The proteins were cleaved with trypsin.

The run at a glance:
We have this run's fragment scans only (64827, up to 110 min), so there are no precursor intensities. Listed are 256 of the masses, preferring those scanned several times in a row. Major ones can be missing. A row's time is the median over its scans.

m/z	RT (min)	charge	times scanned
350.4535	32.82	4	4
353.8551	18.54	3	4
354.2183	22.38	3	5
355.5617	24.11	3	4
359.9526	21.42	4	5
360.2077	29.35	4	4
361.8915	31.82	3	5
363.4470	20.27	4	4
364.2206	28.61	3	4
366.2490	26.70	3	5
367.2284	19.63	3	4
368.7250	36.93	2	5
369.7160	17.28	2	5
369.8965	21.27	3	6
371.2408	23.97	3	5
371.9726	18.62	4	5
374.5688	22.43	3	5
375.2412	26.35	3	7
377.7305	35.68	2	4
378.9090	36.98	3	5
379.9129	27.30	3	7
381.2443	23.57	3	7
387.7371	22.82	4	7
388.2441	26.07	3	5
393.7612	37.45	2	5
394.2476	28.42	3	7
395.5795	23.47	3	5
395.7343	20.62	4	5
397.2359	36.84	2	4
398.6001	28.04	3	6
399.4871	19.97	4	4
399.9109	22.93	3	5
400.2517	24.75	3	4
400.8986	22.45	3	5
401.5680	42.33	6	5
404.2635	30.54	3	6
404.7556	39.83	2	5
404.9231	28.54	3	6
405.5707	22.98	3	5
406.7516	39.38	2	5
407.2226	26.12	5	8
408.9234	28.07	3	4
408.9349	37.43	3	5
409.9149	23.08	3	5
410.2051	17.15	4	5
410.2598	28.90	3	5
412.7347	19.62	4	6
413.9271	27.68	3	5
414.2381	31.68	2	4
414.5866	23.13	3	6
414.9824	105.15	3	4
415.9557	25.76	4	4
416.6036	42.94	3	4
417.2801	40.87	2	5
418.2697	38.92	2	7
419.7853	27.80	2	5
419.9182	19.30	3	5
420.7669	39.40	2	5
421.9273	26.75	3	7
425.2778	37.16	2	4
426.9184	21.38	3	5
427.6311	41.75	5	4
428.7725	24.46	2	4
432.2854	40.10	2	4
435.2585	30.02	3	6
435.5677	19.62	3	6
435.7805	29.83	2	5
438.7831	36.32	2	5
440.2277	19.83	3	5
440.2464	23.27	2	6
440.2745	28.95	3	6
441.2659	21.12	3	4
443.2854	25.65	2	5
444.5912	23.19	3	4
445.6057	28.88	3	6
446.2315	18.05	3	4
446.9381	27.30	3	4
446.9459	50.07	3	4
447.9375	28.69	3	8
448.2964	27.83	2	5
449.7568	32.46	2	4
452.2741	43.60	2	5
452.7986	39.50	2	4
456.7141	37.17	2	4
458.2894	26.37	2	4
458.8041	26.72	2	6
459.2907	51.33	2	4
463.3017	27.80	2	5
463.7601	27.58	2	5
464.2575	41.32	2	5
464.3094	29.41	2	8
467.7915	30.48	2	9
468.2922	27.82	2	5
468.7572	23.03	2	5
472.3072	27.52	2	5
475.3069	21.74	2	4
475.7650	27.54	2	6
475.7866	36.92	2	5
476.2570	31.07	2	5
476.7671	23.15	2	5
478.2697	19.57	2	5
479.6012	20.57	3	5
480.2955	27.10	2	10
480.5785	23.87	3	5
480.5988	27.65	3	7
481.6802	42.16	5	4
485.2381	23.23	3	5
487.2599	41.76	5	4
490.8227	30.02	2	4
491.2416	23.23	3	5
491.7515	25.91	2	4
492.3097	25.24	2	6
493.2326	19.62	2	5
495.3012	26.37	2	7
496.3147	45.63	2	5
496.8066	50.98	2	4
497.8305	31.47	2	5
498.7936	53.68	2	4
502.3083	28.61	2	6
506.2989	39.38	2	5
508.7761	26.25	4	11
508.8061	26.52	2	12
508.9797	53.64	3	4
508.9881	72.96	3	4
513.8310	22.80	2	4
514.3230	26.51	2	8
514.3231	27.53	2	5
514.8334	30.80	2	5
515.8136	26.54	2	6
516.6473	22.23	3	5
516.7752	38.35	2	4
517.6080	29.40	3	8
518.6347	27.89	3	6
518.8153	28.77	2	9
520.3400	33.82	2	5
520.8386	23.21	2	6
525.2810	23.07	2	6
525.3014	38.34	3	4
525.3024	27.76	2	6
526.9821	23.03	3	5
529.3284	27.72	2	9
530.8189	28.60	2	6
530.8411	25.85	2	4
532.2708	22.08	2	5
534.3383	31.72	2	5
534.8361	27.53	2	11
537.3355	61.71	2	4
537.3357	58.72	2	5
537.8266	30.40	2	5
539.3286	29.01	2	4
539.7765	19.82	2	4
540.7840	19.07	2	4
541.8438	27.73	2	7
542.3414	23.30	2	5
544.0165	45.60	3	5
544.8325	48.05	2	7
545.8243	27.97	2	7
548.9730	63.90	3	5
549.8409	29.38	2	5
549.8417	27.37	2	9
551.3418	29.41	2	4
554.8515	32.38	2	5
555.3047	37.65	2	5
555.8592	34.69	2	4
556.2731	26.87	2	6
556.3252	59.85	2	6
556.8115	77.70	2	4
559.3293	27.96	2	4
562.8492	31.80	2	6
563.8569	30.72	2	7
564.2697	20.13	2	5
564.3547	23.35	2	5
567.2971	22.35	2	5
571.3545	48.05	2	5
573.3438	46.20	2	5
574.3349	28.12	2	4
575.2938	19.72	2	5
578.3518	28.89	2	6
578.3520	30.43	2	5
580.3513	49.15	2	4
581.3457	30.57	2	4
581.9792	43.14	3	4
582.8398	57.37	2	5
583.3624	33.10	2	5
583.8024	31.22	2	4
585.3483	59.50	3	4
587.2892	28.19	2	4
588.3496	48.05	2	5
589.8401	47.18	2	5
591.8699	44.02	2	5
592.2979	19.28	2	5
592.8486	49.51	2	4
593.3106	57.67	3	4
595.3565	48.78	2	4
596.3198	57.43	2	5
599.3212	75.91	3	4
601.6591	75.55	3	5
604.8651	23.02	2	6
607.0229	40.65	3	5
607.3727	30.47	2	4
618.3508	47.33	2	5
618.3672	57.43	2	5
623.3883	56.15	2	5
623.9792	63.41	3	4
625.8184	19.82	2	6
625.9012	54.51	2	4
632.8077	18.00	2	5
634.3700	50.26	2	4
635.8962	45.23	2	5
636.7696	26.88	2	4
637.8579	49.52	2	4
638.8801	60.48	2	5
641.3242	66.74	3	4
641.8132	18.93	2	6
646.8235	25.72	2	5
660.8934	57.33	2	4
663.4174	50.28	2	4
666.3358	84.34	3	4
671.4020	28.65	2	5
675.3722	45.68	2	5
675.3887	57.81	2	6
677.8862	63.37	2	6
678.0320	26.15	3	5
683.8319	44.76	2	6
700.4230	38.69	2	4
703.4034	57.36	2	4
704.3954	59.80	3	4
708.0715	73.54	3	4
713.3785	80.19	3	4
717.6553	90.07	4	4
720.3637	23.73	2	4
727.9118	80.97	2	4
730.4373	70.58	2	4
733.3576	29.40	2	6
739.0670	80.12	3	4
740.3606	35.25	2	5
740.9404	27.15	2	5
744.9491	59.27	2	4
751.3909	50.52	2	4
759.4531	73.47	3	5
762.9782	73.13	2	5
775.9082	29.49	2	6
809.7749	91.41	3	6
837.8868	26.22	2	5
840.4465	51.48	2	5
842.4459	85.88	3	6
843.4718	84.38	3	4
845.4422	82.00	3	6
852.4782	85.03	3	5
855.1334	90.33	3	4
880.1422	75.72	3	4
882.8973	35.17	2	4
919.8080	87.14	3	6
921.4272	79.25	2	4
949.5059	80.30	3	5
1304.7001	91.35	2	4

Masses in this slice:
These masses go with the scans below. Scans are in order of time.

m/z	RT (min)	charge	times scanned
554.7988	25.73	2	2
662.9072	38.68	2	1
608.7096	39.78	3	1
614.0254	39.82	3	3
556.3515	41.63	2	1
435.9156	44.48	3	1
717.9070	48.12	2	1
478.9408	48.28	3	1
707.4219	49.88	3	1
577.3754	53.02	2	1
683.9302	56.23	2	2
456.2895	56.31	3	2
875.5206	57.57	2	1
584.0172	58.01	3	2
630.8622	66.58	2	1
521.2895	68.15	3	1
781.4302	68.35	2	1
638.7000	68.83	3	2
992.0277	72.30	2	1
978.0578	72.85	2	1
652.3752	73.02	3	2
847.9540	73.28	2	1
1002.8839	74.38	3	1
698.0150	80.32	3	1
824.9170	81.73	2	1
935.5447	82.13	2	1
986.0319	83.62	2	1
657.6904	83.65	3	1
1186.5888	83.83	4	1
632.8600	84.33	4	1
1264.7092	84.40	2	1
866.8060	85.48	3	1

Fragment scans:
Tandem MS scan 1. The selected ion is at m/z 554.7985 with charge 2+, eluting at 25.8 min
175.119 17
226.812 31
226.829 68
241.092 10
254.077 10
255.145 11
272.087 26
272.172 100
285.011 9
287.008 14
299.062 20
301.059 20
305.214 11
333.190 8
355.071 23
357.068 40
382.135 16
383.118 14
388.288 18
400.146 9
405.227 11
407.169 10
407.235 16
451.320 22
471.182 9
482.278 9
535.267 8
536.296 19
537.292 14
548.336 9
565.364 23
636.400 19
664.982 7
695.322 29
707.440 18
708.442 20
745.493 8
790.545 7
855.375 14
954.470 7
Candidates, best first: no peptide assigned

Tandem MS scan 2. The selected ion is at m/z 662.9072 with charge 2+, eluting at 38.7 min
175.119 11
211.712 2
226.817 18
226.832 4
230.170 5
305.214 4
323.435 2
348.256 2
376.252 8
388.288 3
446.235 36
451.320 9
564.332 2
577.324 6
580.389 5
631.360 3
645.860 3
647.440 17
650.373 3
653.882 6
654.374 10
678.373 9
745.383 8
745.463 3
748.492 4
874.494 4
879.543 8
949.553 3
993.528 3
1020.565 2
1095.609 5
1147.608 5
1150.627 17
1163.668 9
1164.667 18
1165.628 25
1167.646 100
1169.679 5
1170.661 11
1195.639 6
Candidates, best first: {"[TMTpro]-ASNTPVK[TMTpro]": "probable, 90%"}
Peak identities:
ion	m/z
y3	647.440
b4	678.373
y1	451.320
b1	376.252
b3	577.324
b6	874.494
cleaved tag	305.214
y4	748.492
y6	949.553
a1	348.256

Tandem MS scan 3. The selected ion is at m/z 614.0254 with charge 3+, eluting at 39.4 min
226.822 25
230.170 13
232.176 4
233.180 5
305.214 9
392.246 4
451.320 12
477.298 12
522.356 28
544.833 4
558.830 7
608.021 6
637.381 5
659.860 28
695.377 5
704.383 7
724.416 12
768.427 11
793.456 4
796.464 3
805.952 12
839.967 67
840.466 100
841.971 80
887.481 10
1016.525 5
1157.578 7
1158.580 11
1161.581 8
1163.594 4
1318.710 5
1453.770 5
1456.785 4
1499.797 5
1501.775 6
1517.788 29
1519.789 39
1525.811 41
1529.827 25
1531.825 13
Candidates, best first: {"[TMTpro]-SK[TMTpro]EYSDAK[TMTpro]": "secure, 99%"}
Peak identities:
ion	m/z
y2	522.356
b6++	659.860
y1	451.320
y4	724.416
b3++	477.298
y5	887.481
cleaved tag	305.214
b4++	558.830
p-H2O+++	608.021
b6	1318.710
y3	637.381
y6	1016.525
b7++	695.377
b1	392.246

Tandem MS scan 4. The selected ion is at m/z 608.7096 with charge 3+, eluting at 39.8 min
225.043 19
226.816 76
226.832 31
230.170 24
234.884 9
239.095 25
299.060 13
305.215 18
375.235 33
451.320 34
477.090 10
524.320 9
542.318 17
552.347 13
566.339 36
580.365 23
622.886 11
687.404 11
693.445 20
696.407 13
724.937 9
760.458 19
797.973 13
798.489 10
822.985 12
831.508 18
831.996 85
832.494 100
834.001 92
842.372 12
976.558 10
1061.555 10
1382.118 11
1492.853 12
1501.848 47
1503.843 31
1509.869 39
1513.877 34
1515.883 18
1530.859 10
Candidates, best first: {"[TMTpro]-AEK[TMTpro]GHLEK[TMTpro]": "probable, 90%"}
Peak identities:
ion	m/z
b5++	566.339
y1	451.320
y2	580.365
y3	693.445
cleaved tag	305.215
b7++	687.404
b6++	622.886
y7++	724.937

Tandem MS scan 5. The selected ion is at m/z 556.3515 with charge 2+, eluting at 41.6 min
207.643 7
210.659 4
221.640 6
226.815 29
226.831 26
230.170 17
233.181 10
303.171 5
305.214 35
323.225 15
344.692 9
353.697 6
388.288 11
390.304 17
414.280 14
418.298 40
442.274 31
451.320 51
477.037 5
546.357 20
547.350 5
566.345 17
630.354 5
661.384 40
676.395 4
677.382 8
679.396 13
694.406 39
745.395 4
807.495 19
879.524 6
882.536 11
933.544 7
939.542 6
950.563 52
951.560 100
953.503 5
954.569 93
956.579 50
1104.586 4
Candidates, best first: no confident match

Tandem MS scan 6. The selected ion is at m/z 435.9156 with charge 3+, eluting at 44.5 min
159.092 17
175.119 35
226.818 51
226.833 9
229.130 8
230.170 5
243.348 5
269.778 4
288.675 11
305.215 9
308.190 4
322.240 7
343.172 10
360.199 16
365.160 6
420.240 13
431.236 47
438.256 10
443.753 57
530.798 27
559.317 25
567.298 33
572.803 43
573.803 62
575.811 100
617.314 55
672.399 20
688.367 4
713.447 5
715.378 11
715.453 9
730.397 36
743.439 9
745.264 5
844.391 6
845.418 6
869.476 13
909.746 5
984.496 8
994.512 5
Candidates, best first: {"[TMTpro]-DRLWANAR": "secure, 99%"}
Peak identities:
ion	m/z
y7++	443.753
y5	617.314
y4	431.236
y6	730.397
y1	175.119
b6++	530.798
b2-NH3	559.317
b3-NH3	672.399
W immonium	159.092
y3	360.199
b1	420.240
y7-NH3	869.476
b2++	288.675
b4++	438.256
y3-NH3	343.172
cleaved tag	305.215
y2-NH3	229.130

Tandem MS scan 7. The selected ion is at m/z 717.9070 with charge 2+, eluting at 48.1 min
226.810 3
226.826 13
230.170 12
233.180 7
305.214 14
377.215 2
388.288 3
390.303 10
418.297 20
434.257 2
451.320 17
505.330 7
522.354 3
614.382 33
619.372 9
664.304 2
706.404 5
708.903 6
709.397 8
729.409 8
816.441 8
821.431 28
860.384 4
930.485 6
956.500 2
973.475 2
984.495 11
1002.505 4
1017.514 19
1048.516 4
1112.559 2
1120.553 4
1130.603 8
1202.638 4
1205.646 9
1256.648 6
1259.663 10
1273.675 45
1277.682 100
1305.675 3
Candidates, best first: {"[TMTpro]-LSNSDYK[TMTpro]": "secure, 99%"}
Peak identities:
ion	m/z
y2	614.382
b5	821.431
b1	418.297
y6	1017.514
y1	451.320
cleaved tag	305.214
b6	984.495
a1	390.303
b3	619.372
y3	729.409
y4	816.441
p-NH3++	709.397
b2	505.330
p-H2O++	708.903
y5	930.485
b4	706.404
a6	956.500

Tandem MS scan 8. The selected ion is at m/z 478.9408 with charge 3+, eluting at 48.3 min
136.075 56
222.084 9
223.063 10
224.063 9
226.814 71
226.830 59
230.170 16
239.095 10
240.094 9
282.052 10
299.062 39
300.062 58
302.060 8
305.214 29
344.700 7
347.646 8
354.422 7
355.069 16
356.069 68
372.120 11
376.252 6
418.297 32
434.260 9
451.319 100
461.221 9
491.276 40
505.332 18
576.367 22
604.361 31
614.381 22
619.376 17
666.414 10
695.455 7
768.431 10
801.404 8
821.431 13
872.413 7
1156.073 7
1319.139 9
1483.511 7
Same neutral mass as scan 7, in a different charge state and at about the same time. Shared peaks include scan 7's b1, b2, b3, b5, y1 and y2.
Candidates, best first: {"[TMTpro]-LSNSDYK[TMTpro]": "probable, 95%"}
Peak identities:
ion	m/z
y1	451.319
Y immonium	136.075
b1	418.297
cleaved tag	305.214
y2	614.381
b2	505.332
b3	619.376
b5	821.431

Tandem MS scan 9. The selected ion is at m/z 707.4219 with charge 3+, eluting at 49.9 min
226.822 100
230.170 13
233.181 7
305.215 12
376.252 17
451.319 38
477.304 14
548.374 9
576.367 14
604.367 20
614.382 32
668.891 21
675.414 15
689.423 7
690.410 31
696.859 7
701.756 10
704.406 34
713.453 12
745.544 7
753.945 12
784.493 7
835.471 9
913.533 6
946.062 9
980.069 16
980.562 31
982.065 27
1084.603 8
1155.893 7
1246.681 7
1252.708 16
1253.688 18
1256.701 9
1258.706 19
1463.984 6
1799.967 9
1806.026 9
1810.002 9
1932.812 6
Candidates, best first: {"[TMTpro]-EK[TMTpro]AVGNEAVYK[TMTpro]": "secure, 99%"}
Peak identities:
ion	m/z
y1	451.319
b8++	704.406
y2	614.382
b7++	668.891
b6++	604.367
y3	713.453
b9++	753.945
cleaved tag	305.215
p-NH3+++	701.756
b10++	835.471
y7	1084.603
y4	784.493
y5	913.533

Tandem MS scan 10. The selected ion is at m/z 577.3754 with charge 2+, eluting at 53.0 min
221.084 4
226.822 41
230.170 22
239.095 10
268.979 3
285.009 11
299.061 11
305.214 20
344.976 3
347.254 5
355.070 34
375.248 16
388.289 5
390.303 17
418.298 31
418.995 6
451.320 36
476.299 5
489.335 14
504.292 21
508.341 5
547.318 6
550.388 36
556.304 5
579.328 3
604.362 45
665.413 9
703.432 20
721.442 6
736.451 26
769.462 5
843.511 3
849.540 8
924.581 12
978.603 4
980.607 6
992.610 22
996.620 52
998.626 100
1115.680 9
Candidates, best first: unidentified

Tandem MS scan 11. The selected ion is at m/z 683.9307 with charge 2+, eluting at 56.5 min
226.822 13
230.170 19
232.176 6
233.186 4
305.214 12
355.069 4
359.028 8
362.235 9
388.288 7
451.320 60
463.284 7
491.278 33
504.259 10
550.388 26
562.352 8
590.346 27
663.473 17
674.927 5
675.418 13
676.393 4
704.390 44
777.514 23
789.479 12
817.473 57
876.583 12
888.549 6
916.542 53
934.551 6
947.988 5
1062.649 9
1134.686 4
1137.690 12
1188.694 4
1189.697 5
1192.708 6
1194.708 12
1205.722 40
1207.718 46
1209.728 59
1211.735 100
Candidates, best first: {"[TMTpro]-GEVNLVK[TMTpro]": "secure, 99%"}
Peak identities:
ion	m/z
y1	451.320
b5	817.473
b6	916.542
b4	704.390
b2	491.278
b3	590.346
y2	550.388
y4	777.514
y3	663.473
p-NH3++	675.418
y5	876.583
a5	789.479
cleaved tag	305.214
b1	362.235
a3	562.352
a2	463.284
a6	888.549
p-H2O++	674.927
a4	676.393

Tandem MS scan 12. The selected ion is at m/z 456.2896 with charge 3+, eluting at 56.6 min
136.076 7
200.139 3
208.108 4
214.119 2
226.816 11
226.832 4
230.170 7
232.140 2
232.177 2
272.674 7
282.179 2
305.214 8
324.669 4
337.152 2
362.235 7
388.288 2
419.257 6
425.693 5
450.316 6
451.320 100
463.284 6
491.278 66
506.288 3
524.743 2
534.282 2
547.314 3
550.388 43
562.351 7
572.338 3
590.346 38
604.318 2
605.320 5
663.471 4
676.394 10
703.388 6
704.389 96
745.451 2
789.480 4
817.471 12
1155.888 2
Same neutral mass as scan 11, in a different charge state and at about the same time. Recurring here: scan 11's b1, b2, b3, b4, b5, y1, y2 and y3.
Candidates, best first: {"[TMTpro]-GEVNLVK[TMTpro]": "secure, 98%"}
Peak identities:
ion	m/z
y1	451.320
b4	704.389
b2	491.278
y2	550.388
b3	590.346
b5	817.471
a4	676.394
cleaved tag	305.214
b1	362.235
a3	562.351
a2	463.284
y3	663.471
a5	789.480
b3-H2O	572.338
internal VN	214.119

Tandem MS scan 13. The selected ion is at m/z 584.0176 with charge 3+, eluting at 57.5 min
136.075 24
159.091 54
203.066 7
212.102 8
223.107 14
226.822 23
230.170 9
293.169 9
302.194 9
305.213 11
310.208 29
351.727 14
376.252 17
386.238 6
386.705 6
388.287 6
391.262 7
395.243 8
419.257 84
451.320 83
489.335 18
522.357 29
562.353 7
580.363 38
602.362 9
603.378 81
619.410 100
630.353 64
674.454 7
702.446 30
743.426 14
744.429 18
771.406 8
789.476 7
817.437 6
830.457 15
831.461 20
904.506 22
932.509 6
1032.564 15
Candidates, best first: {"[TMTpro]-AINVSDQVPAK[TMTpro]": "secure, 99%"}
Peak identities:
ion	m/z
y3	619.410
y1	451.320
b3	603.378
b4	702.446
y2	522.357
y3++	310.208
b6	904.506
b2	489.335
b1	376.252
b7	1032.564
cleaved tag	305.213
internal SD	203.066
a4	674.454
b5	789.476

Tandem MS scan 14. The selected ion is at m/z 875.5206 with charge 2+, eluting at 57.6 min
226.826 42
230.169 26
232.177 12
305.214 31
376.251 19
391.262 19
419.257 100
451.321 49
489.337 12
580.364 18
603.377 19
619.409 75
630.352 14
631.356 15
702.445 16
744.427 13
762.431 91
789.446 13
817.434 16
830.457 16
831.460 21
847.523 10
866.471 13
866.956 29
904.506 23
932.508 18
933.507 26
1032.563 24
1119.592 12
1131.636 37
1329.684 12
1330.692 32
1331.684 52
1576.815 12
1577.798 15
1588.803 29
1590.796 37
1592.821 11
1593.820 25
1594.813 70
The same neutral mass as scan 13, at another charge and at about the same time. Recurring here: scan 13's b1, b2, b3, b4, b6, b7, y1 and y3.
Candidates, best first: {"[TMTpro]-AINVSDQVPAK[TMTpro]": "secure, 99%"}
Peak identities:
ion	m/z
y3	619.409
y1	451.321
b8	1131.636
cleaved tag	305.214
b7	1032.563
b6	904.506
b1	376.251
b3	603.377
b4	702.445
y9++	631.356
b2	489.337

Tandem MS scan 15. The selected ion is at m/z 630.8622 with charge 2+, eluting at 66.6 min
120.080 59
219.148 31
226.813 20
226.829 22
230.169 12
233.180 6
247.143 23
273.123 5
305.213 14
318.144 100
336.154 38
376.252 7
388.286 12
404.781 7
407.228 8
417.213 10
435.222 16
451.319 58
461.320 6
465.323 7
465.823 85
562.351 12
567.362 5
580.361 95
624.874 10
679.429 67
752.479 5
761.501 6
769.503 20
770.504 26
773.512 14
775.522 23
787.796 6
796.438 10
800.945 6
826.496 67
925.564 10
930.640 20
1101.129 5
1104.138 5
Candidates, best first: {"STFVFVEK[TMTpro]": "secure, 99%"}
Peak identities:
ion	m/z
b3-H2O	318.144
y2	580.361
y3	679.429
y4	826.496
F immonium	120.080
y1	451.319
b3	336.154
internal FV-CO	219.148
internal FV	247.143
b4	435.222
cleaved tag	305.213
y2-H2O	562.351
y5	925.564
b4-H2O	417.213
a4	407.228

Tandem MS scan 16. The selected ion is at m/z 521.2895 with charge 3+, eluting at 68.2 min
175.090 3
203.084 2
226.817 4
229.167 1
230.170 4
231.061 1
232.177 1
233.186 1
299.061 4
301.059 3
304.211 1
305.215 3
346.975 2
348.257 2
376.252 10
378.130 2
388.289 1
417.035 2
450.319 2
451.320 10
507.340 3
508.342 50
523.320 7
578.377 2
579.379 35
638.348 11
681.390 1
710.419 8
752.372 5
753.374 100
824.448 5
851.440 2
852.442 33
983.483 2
Candidates, best first: {"[TMTpro]-AFDDVMAGK[TMTpro]": "secure, 99%"}
Peak identities:
ion	m/z
b4	753.374
y2	508.342
y3	579.379
b5	852.442
b3	638.348
b1	376.252
y1	451.320
y4	710.419
b2	523.320
a5	824.448
internal MA-CO	175.090
cleaved tag	305.215
internal FDD	378.130
internal MA	203.084
b6	983.483
a1	348.257
internal DD	231.061

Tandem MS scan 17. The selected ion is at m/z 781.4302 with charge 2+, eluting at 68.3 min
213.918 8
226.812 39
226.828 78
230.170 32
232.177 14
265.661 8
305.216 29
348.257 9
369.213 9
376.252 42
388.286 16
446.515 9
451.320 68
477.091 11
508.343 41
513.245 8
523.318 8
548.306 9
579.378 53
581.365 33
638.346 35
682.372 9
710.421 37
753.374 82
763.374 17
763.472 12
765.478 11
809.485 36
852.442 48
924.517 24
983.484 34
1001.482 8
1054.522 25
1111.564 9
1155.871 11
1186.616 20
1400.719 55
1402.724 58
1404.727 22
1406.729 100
The same neutral mass as scan 16, at another charge and at about the same time. Shared peaks include scan 16's b3, b4, b5, b6, y1, y2, y3 and y4.
Candidates, best first: {"[TMTpro]-AFDDVMAGK[TMTpro]": "secure, 99%"}
Peak identities:
ion	m/z
b4	753.374
y1	451.320
y3	579.378
b5	852.442
b1	376.252
y2	508.343
y4	710.421
y5	809.485
b3	638.346
b6	983.484
cleaved tag	305.216
b7	1054.522
y6	924.517
y8	1186.616
a1	348.257
b2	523.318

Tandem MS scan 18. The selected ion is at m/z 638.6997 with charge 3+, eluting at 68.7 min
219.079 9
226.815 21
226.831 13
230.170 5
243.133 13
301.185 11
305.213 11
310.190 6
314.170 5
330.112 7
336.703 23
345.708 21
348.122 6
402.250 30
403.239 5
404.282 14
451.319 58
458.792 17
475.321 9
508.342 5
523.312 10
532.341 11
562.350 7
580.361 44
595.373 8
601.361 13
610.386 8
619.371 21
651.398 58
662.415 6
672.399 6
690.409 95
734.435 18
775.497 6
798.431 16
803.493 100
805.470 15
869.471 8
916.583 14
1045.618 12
Candidates, best first: {"[TMTpro]-VQSALLEAM[Oxidation]AEK[TMTpro]": "secure, 99%"}
Peak identities:
ion	m/z
b5	803.493
b4	690.409
y1	451.319
y3	651.398
y2	580.361
b3	619.371
y4-CH4SO	734.435
y4	798.431
y5-CH4SO	805.470
b1	404.282
b6	916.583
internal LE	243.133
b3-H2O	601.361
b7	1045.618
b2	532.341
cleaved tag	305.213
internal AM[Oxidation]	219.079
y5	869.471
y2-H2O	562.350
internal EAM[Oxidation]-H2O	330.112
b4-H2O	672.399
internal EAM[Oxidation]	348.122
a4	662.415
a5	775.497
internal LEA	314.170

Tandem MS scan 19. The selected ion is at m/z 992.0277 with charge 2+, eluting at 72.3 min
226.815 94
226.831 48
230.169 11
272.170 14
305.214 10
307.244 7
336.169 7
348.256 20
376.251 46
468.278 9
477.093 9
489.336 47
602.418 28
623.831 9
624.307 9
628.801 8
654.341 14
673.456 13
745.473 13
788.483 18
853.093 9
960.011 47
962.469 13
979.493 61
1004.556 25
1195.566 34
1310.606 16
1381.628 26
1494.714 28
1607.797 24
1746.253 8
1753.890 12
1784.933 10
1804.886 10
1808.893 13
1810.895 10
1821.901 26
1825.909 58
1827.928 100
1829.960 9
Candidates, best first: {"[TMTpro]-ALLADTDNQLSFTNR": "secure, 99%"}
Peak identities:
ion	m/z
y8	979.493
b2	489.336
b1	376.251
y10	1195.566
b3	602.418
y13	1494.714
y12	1381.628
b7	1004.556
y14	1607.797
a1	348.256
b5	788.483
b4	673.456
y8-NH3	962.469
cleaved tag	305.214
y5	624.307

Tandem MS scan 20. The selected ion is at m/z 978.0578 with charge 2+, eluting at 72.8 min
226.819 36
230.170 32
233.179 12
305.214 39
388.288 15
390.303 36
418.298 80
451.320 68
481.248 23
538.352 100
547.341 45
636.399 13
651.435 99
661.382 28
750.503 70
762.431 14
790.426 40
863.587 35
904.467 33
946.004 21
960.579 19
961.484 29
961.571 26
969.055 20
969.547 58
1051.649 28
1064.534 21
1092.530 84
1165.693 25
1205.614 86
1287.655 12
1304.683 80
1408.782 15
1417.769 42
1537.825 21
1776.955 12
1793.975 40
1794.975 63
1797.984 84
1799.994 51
Candidates, best first: {"[TMTpro]-IENENGMIVLSK[TMTpro]": "secure, 99%"}
Peak identities:
ion	m/z
y2	538.352
y3	651.435
b8	1205.614
b7	1092.530
b1	418.298
b9	1304.683
y4	750.503
y1	451.320
p-NH3++	969.547
b2	547.341
b10	1417.769
b4	790.426
cleaved tag	305.214
a1	390.303
y5	863.587
b5	904.467
b6	961.484
y7	1051.649
b3	661.382
y8	1165.693
y11	1537.825
a7	1064.534
p-H2O++	969.055
y10	1408.782
a4	762.431
b9-NH3	1287.655

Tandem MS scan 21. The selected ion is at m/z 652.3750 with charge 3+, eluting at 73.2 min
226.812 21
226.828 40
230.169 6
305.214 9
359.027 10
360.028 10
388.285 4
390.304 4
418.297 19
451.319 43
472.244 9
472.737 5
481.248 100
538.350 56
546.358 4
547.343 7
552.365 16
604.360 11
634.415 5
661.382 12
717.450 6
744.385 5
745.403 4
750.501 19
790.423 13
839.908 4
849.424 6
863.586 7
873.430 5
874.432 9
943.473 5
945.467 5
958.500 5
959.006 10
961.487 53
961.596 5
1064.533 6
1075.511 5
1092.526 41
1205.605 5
The same neutral mass as scan 20, in a different charge state and at about the same time. Shared peaks include scan 20's b4, b6, b7, b8, y1, y2, y4 and y5.
Candidates, best first: {"[TMTpro]-IENENGMIVLSK[TMTpro]": "secure, 99%"}
Peak identities:
ion	m/z
y2	538.350
b6	961.487
y1	451.319
b7	1092.526
y4	750.501
b1	418.297
b4	790.423
b3	661.382
cleaved tag	305.214
y5	863.586
b2	547.343
a7	1064.533
b6-H2O	943.473
b7-NH3	1075.511
b8	1205.605
a1	390.304

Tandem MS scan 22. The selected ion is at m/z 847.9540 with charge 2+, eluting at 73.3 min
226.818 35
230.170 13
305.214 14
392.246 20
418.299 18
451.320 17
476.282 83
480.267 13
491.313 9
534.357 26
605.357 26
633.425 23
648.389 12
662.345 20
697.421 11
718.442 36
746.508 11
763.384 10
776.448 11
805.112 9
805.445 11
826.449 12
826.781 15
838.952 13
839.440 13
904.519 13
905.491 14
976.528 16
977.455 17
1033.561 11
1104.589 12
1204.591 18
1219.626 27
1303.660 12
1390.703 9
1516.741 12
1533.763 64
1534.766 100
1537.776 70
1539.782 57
Candidates, best first: {"[TMTpro]-SVNIWEADLSTR": "secure, 99%"}
Peak identities:
ion	m/z
y4	476.282
b4	718.442
b8	1219.626
b3	605.357
y6	662.345
b1	392.246
y10	1204.591
cleaved tag	305.214
p-H2O++	838.952
b5	904.519
p-NH3++	839.440
y11	1303.660
b7	1104.589
b6	1033.561
b2	491.313
Further peaks fit a co-eluting peptide: [TMTpro]-ITEQEAQEM[Oxidation]VDHLVM[Oxidation]K[TMTpro]/3 at m/z 847.78, with y1 451.320, b3 648.389, y3 697.421, b4 776.448, b5 905.491, b6 976.528

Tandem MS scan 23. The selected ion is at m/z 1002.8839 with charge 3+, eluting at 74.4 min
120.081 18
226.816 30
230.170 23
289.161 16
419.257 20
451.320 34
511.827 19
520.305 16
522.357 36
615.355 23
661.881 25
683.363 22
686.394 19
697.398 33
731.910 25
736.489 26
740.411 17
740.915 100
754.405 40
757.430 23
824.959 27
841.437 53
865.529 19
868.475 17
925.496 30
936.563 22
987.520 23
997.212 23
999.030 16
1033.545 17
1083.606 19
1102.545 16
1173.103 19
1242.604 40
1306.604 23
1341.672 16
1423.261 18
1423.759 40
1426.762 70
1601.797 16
Candidates, best first: {"[TMTpro]-NTYASPEQWQEK[TMTpro]AETLAK[TMTpro]": "secure, 99%"}
Peak identities:
ion	m/z
b5	841.437
b4	754.405
y2	522.357
y1	451.320
y4	736.489
p-NH3+++	997.212
y6	936.563
b3	683.363
b1	419.257
y5	865.529
y13++	1083.606
b2	520.305

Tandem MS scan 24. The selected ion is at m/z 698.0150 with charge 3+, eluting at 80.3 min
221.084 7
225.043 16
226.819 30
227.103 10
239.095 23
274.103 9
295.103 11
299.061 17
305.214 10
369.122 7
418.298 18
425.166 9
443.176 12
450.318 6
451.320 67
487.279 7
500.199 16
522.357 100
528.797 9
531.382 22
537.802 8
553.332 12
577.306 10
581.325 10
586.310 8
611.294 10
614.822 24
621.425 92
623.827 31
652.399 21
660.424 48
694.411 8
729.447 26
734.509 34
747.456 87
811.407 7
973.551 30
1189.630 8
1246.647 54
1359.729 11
Candidates, best first: {"[TMTpro]-FTVVGDDDQSIYSWR": "probable, 90%"}
Peak identities:
ion	m/z
b3	652.399
b2	553.332
cleaved tag	305.214
y4	611.294
y6	811.407
Further peaks fit a co-eluting peptide: [TMTpro]-LIESPETDGLIVAK[TMTpro]/3 at m/z 698.42, with y1 451.320, y2 522.357, b2 531.382, y3 621.425, b3 660.424, y4 734.509, b4 747.456, b6 973.551, b8 1189.630, b9 1246.647, b10 1359.729

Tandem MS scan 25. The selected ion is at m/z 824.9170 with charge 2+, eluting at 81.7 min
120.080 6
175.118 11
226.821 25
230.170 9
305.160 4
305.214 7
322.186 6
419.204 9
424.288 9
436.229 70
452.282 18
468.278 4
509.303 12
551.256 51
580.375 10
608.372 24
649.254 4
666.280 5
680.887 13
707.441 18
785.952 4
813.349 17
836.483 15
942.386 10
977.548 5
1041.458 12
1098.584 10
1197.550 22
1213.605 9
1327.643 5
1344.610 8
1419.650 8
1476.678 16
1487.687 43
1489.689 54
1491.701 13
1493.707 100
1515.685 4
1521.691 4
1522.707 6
Candidates, best first: {"[TMTpro]-FGVVEFDDNFR": "secure, 99%"}
Peak identities:
ion	m/z
y3	436.229
y4	551.256
b3	608.372
y10	1197.550
b4	707.441
b1	452.282
y6	813.349
b5	836.483
y8	1041.458
b2	509.303
y1	175.118
a3	580.375
y7	942.386
b7	1098.584
b8	1213.605
y3-NH3	419.204
a1	424.288
cleaved tag	305.214
F immonium	120.080
y2	322.186
b9	1327.643
y5	666.280
y2-NH3	305.160
y5-NH3	649.254

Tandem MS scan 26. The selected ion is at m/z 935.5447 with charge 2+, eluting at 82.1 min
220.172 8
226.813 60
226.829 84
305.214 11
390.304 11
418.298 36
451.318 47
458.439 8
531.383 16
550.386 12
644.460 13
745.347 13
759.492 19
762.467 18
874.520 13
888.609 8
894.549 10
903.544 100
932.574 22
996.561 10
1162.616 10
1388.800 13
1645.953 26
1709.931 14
Candidates, best first: {"[TMTpro]-ILLDDGLM[Oxidation]EVK[TMTpro]": "secure, 99%"}
Peak identities:
ion	m/z
p-CH4SO++	903.544
y1	451.318
b1	418.298
y6-CH4SO	932.574
b4	759.492
y4-CH4SO	762.467
b2	531.383
b5	874.520
b3	644.460
y10-CH4SO	1388.800
y2	550.386
a1	390.304
cleaved tag	305.214
y6	996.561

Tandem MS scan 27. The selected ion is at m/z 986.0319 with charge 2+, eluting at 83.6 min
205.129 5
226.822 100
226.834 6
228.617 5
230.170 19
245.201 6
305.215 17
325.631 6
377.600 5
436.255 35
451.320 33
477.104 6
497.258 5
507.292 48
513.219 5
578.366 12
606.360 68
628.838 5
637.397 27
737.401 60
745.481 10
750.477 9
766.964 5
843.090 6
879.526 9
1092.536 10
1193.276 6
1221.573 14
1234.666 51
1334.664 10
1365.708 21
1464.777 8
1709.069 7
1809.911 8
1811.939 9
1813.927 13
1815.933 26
Candidates, best first: {"[TMTpro]-MAVMPEEELWK[TMTpro]": "secure, 99%"}
Peak identities:
ion	m/z
b3	606.360
b4	737.401
y7	1234.666
b2	507.292
b1	436.255
y1	451.320
y2	637.397
y8	1365.708
cleaved tag	305.215
b8	1221.573
a3	578.366
b7	1092.536
b9	1334.664
y4	879.526
y3	750.477
y9	1464.777

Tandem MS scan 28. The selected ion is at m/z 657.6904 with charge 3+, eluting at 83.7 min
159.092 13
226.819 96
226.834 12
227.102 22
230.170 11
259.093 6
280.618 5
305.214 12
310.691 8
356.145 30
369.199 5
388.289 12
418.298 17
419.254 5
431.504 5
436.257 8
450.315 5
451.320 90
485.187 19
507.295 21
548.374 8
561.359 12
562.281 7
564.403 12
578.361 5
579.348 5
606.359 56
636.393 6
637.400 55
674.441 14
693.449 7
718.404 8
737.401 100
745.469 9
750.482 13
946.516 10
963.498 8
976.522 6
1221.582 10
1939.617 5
Same neutral mass as scan 27, at another charge and at about the same time. Recurring here: scan 27's b1, b2, b3, b4, b8, y1, y2 and y3.
Candidates, best first: {"[TMTpro]-MAVMPEEELWK[TMTpro]": "secure, 99%"}
Peak identities:
ion	m/z
b4	737.401
y1	451.320
b3	606.359
y2	637.400
internal PEE	356.145
internal PE	227.102
b2	507.295
internal PEEE	485.187
y3	750.482
W immonium	159.092
cleaved tag	305.214
b8	1221.582
b1	436.257
b6	963.498
y2-NH3++	310.691
internal EE	259.093
a3	578.361

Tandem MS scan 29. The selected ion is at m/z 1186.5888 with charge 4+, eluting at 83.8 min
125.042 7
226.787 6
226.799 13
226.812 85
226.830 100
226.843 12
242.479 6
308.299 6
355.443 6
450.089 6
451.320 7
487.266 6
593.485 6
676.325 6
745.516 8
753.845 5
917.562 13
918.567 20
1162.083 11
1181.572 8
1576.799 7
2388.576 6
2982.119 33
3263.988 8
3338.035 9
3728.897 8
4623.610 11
Candidates, best first: unknown

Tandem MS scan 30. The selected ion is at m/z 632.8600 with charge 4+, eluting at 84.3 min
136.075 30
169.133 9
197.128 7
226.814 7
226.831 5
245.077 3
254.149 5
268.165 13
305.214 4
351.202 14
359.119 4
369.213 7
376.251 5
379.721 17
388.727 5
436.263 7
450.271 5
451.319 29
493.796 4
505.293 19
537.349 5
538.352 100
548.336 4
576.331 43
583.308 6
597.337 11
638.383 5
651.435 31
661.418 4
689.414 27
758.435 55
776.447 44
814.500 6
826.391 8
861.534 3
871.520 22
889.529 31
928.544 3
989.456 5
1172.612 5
Candidates, best first: {"[TMTpro]-AEALSLPVATVDENYLSK[TMTpro]": "secure, 99%"}
Peak identities:
ion	m/z
y2	538.352
b5-H2O	758.435
b5	776.447
b3	576.331
b6	889.529
y3	651.435
Y immonium	136.075
y1	451.319
b4	689.414
b6-H2O	871.520
b2	505.293
internal PVA	268.165
internal PV-CO	169.133
internal PV	197.128
internal PVAT	369.213
y4	814.500
internal PVATVD	583.308
y7	1172.612
b1	376.251
internal DEN	359.119
cleaved tag	305.214
a3	548.336
a4	661.418
a6	861.534
internal DE	245.077
y5	928.544

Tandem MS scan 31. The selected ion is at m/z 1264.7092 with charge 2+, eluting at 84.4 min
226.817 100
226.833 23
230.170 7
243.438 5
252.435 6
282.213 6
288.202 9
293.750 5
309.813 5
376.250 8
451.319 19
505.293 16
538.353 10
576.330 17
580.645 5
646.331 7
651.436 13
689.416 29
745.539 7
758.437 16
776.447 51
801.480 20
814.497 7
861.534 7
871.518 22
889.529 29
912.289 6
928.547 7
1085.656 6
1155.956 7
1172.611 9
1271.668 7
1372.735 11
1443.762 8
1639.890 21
Same neutral mass as scan 30, at another charge and at about the same time. The peaks in common include that scan's b5, b6, y1, y2, y3, y4, y5 and y7.
Candidates, best first: {"[TMTpro]-AEALSLPVATVDENYLSK[TMTpro]": "secure, 99%"}
Peak identities:
ion	m/z
b5	776.447
b4	689.416
b6	889.529
b6-H2O	871.518
y12	1639.890
y1	451.319
b3	576.330
b2	505.293
b5-H2O	758.437
y3	651.436
y9	1372.735
y2	538.353
y7	1172.611
b1	376.250
y10	1443.762
y5	928.547
a6	861.534
y8	1271.668
y4	814.497
b8	1085.656

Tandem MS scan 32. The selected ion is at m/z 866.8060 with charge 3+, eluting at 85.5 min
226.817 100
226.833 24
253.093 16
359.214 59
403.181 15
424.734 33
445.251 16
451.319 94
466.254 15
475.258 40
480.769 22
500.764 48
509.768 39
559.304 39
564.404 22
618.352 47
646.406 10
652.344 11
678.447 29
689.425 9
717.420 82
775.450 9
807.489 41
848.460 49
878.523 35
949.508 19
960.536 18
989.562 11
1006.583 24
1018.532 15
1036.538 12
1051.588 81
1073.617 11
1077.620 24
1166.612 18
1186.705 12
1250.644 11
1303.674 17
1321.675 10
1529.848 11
Candidates, best first: {"[TMTpro]-GAANVMTSVDASLAQAENLK[TMTpro]": "secure, 99%"}
Peak identities:
ion	m/z
y1	451.319
b5	717.420
b6	848.460
b4	618.352
y4	807.489
y5	878.523
y3	678.447
y7	1077.620
y6	1006.583
y2	564.404
b7	949.508
b8-H2O	1018.532
internal TSVD	403.181
b8	1036.538
y6-NH3	989.562
b10	1250.644
b11	1321.675
a5	689.425

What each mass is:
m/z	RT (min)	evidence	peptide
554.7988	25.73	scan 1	unassigned
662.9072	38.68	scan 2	[TMTpro]-ASNTPVK[TMTpro]
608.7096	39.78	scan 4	[TMTpro]-AEK[TMTpro]GHLEK[TMTpro]
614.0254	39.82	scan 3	[TMTpro]-SK[TMTpro]EYSDAK[TMTpro]
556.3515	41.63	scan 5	unassigned
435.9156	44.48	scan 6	[TMTpro]-DRLWANAR
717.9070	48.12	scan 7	[TMTpro]-LSNSDYK[TMTpro]
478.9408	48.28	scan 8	[TMTpro]-LSNSDYK[TMTpro]
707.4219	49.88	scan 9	[TMTpro]-EK[TMTpro]AVGNEAVYK[TMTpro]
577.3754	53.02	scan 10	unassigned
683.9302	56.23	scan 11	[TMTpro]-GEVNLVK[TMTpro]
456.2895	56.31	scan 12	[TMTpro]-GEVNLVK[TMTpro]
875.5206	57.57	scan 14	[TMTpro]-AINVSDQVPAK[TMTpro]
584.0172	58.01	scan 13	[TMTpro]-AINVSDQVPAK[TMTpro]
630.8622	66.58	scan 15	STFVFVEK[TMTpro]
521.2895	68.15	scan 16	[TMTpro]-AFDDVMAGK[TMTpro]
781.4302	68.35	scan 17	[TMTpro]-AFDDVMAGK[TMTpro]
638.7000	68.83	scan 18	[TMTpro]-VQSALLEAM[Oxidation]AEK[TMTpro]
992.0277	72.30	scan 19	[TMTpro]-ALLADTDNQLSFTNR
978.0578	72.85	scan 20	[TMTpro]-IENENGMIVLSK[TMTpro]
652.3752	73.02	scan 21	[TMTpro]-IENENGMIVLSK[TMTpro]
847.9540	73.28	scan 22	[TMTpro]-SVNIWEADLSTR
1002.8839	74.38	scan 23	[TMTpro]-NTYASPEQWQEK[TMTpro]AETLAK[TMTpro]
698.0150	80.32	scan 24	[TMTpro]-FTVVGDDDQSIYSWR
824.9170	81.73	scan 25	[TMTpro]-FGVVEFDDNFR
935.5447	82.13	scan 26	[TMTpro]-ILLDDGLM[Oxidation]EVK[TMTpro]
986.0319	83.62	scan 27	[TMTpro]-MAVMPEEELWK[TMTpro]
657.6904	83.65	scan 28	[TMTpro]-MAVMPEEELWK[TMTpro]
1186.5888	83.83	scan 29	unassigned
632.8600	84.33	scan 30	[TMTpro]-AEALSLPVATVDENYLSK[TMTpro]
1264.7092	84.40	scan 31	[TMTpro]-AEALSLPVATVDENYLSK[TMTpro]
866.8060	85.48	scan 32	[TMTpro]-GAANVMTSVDASLAQAENLK[TMTpro]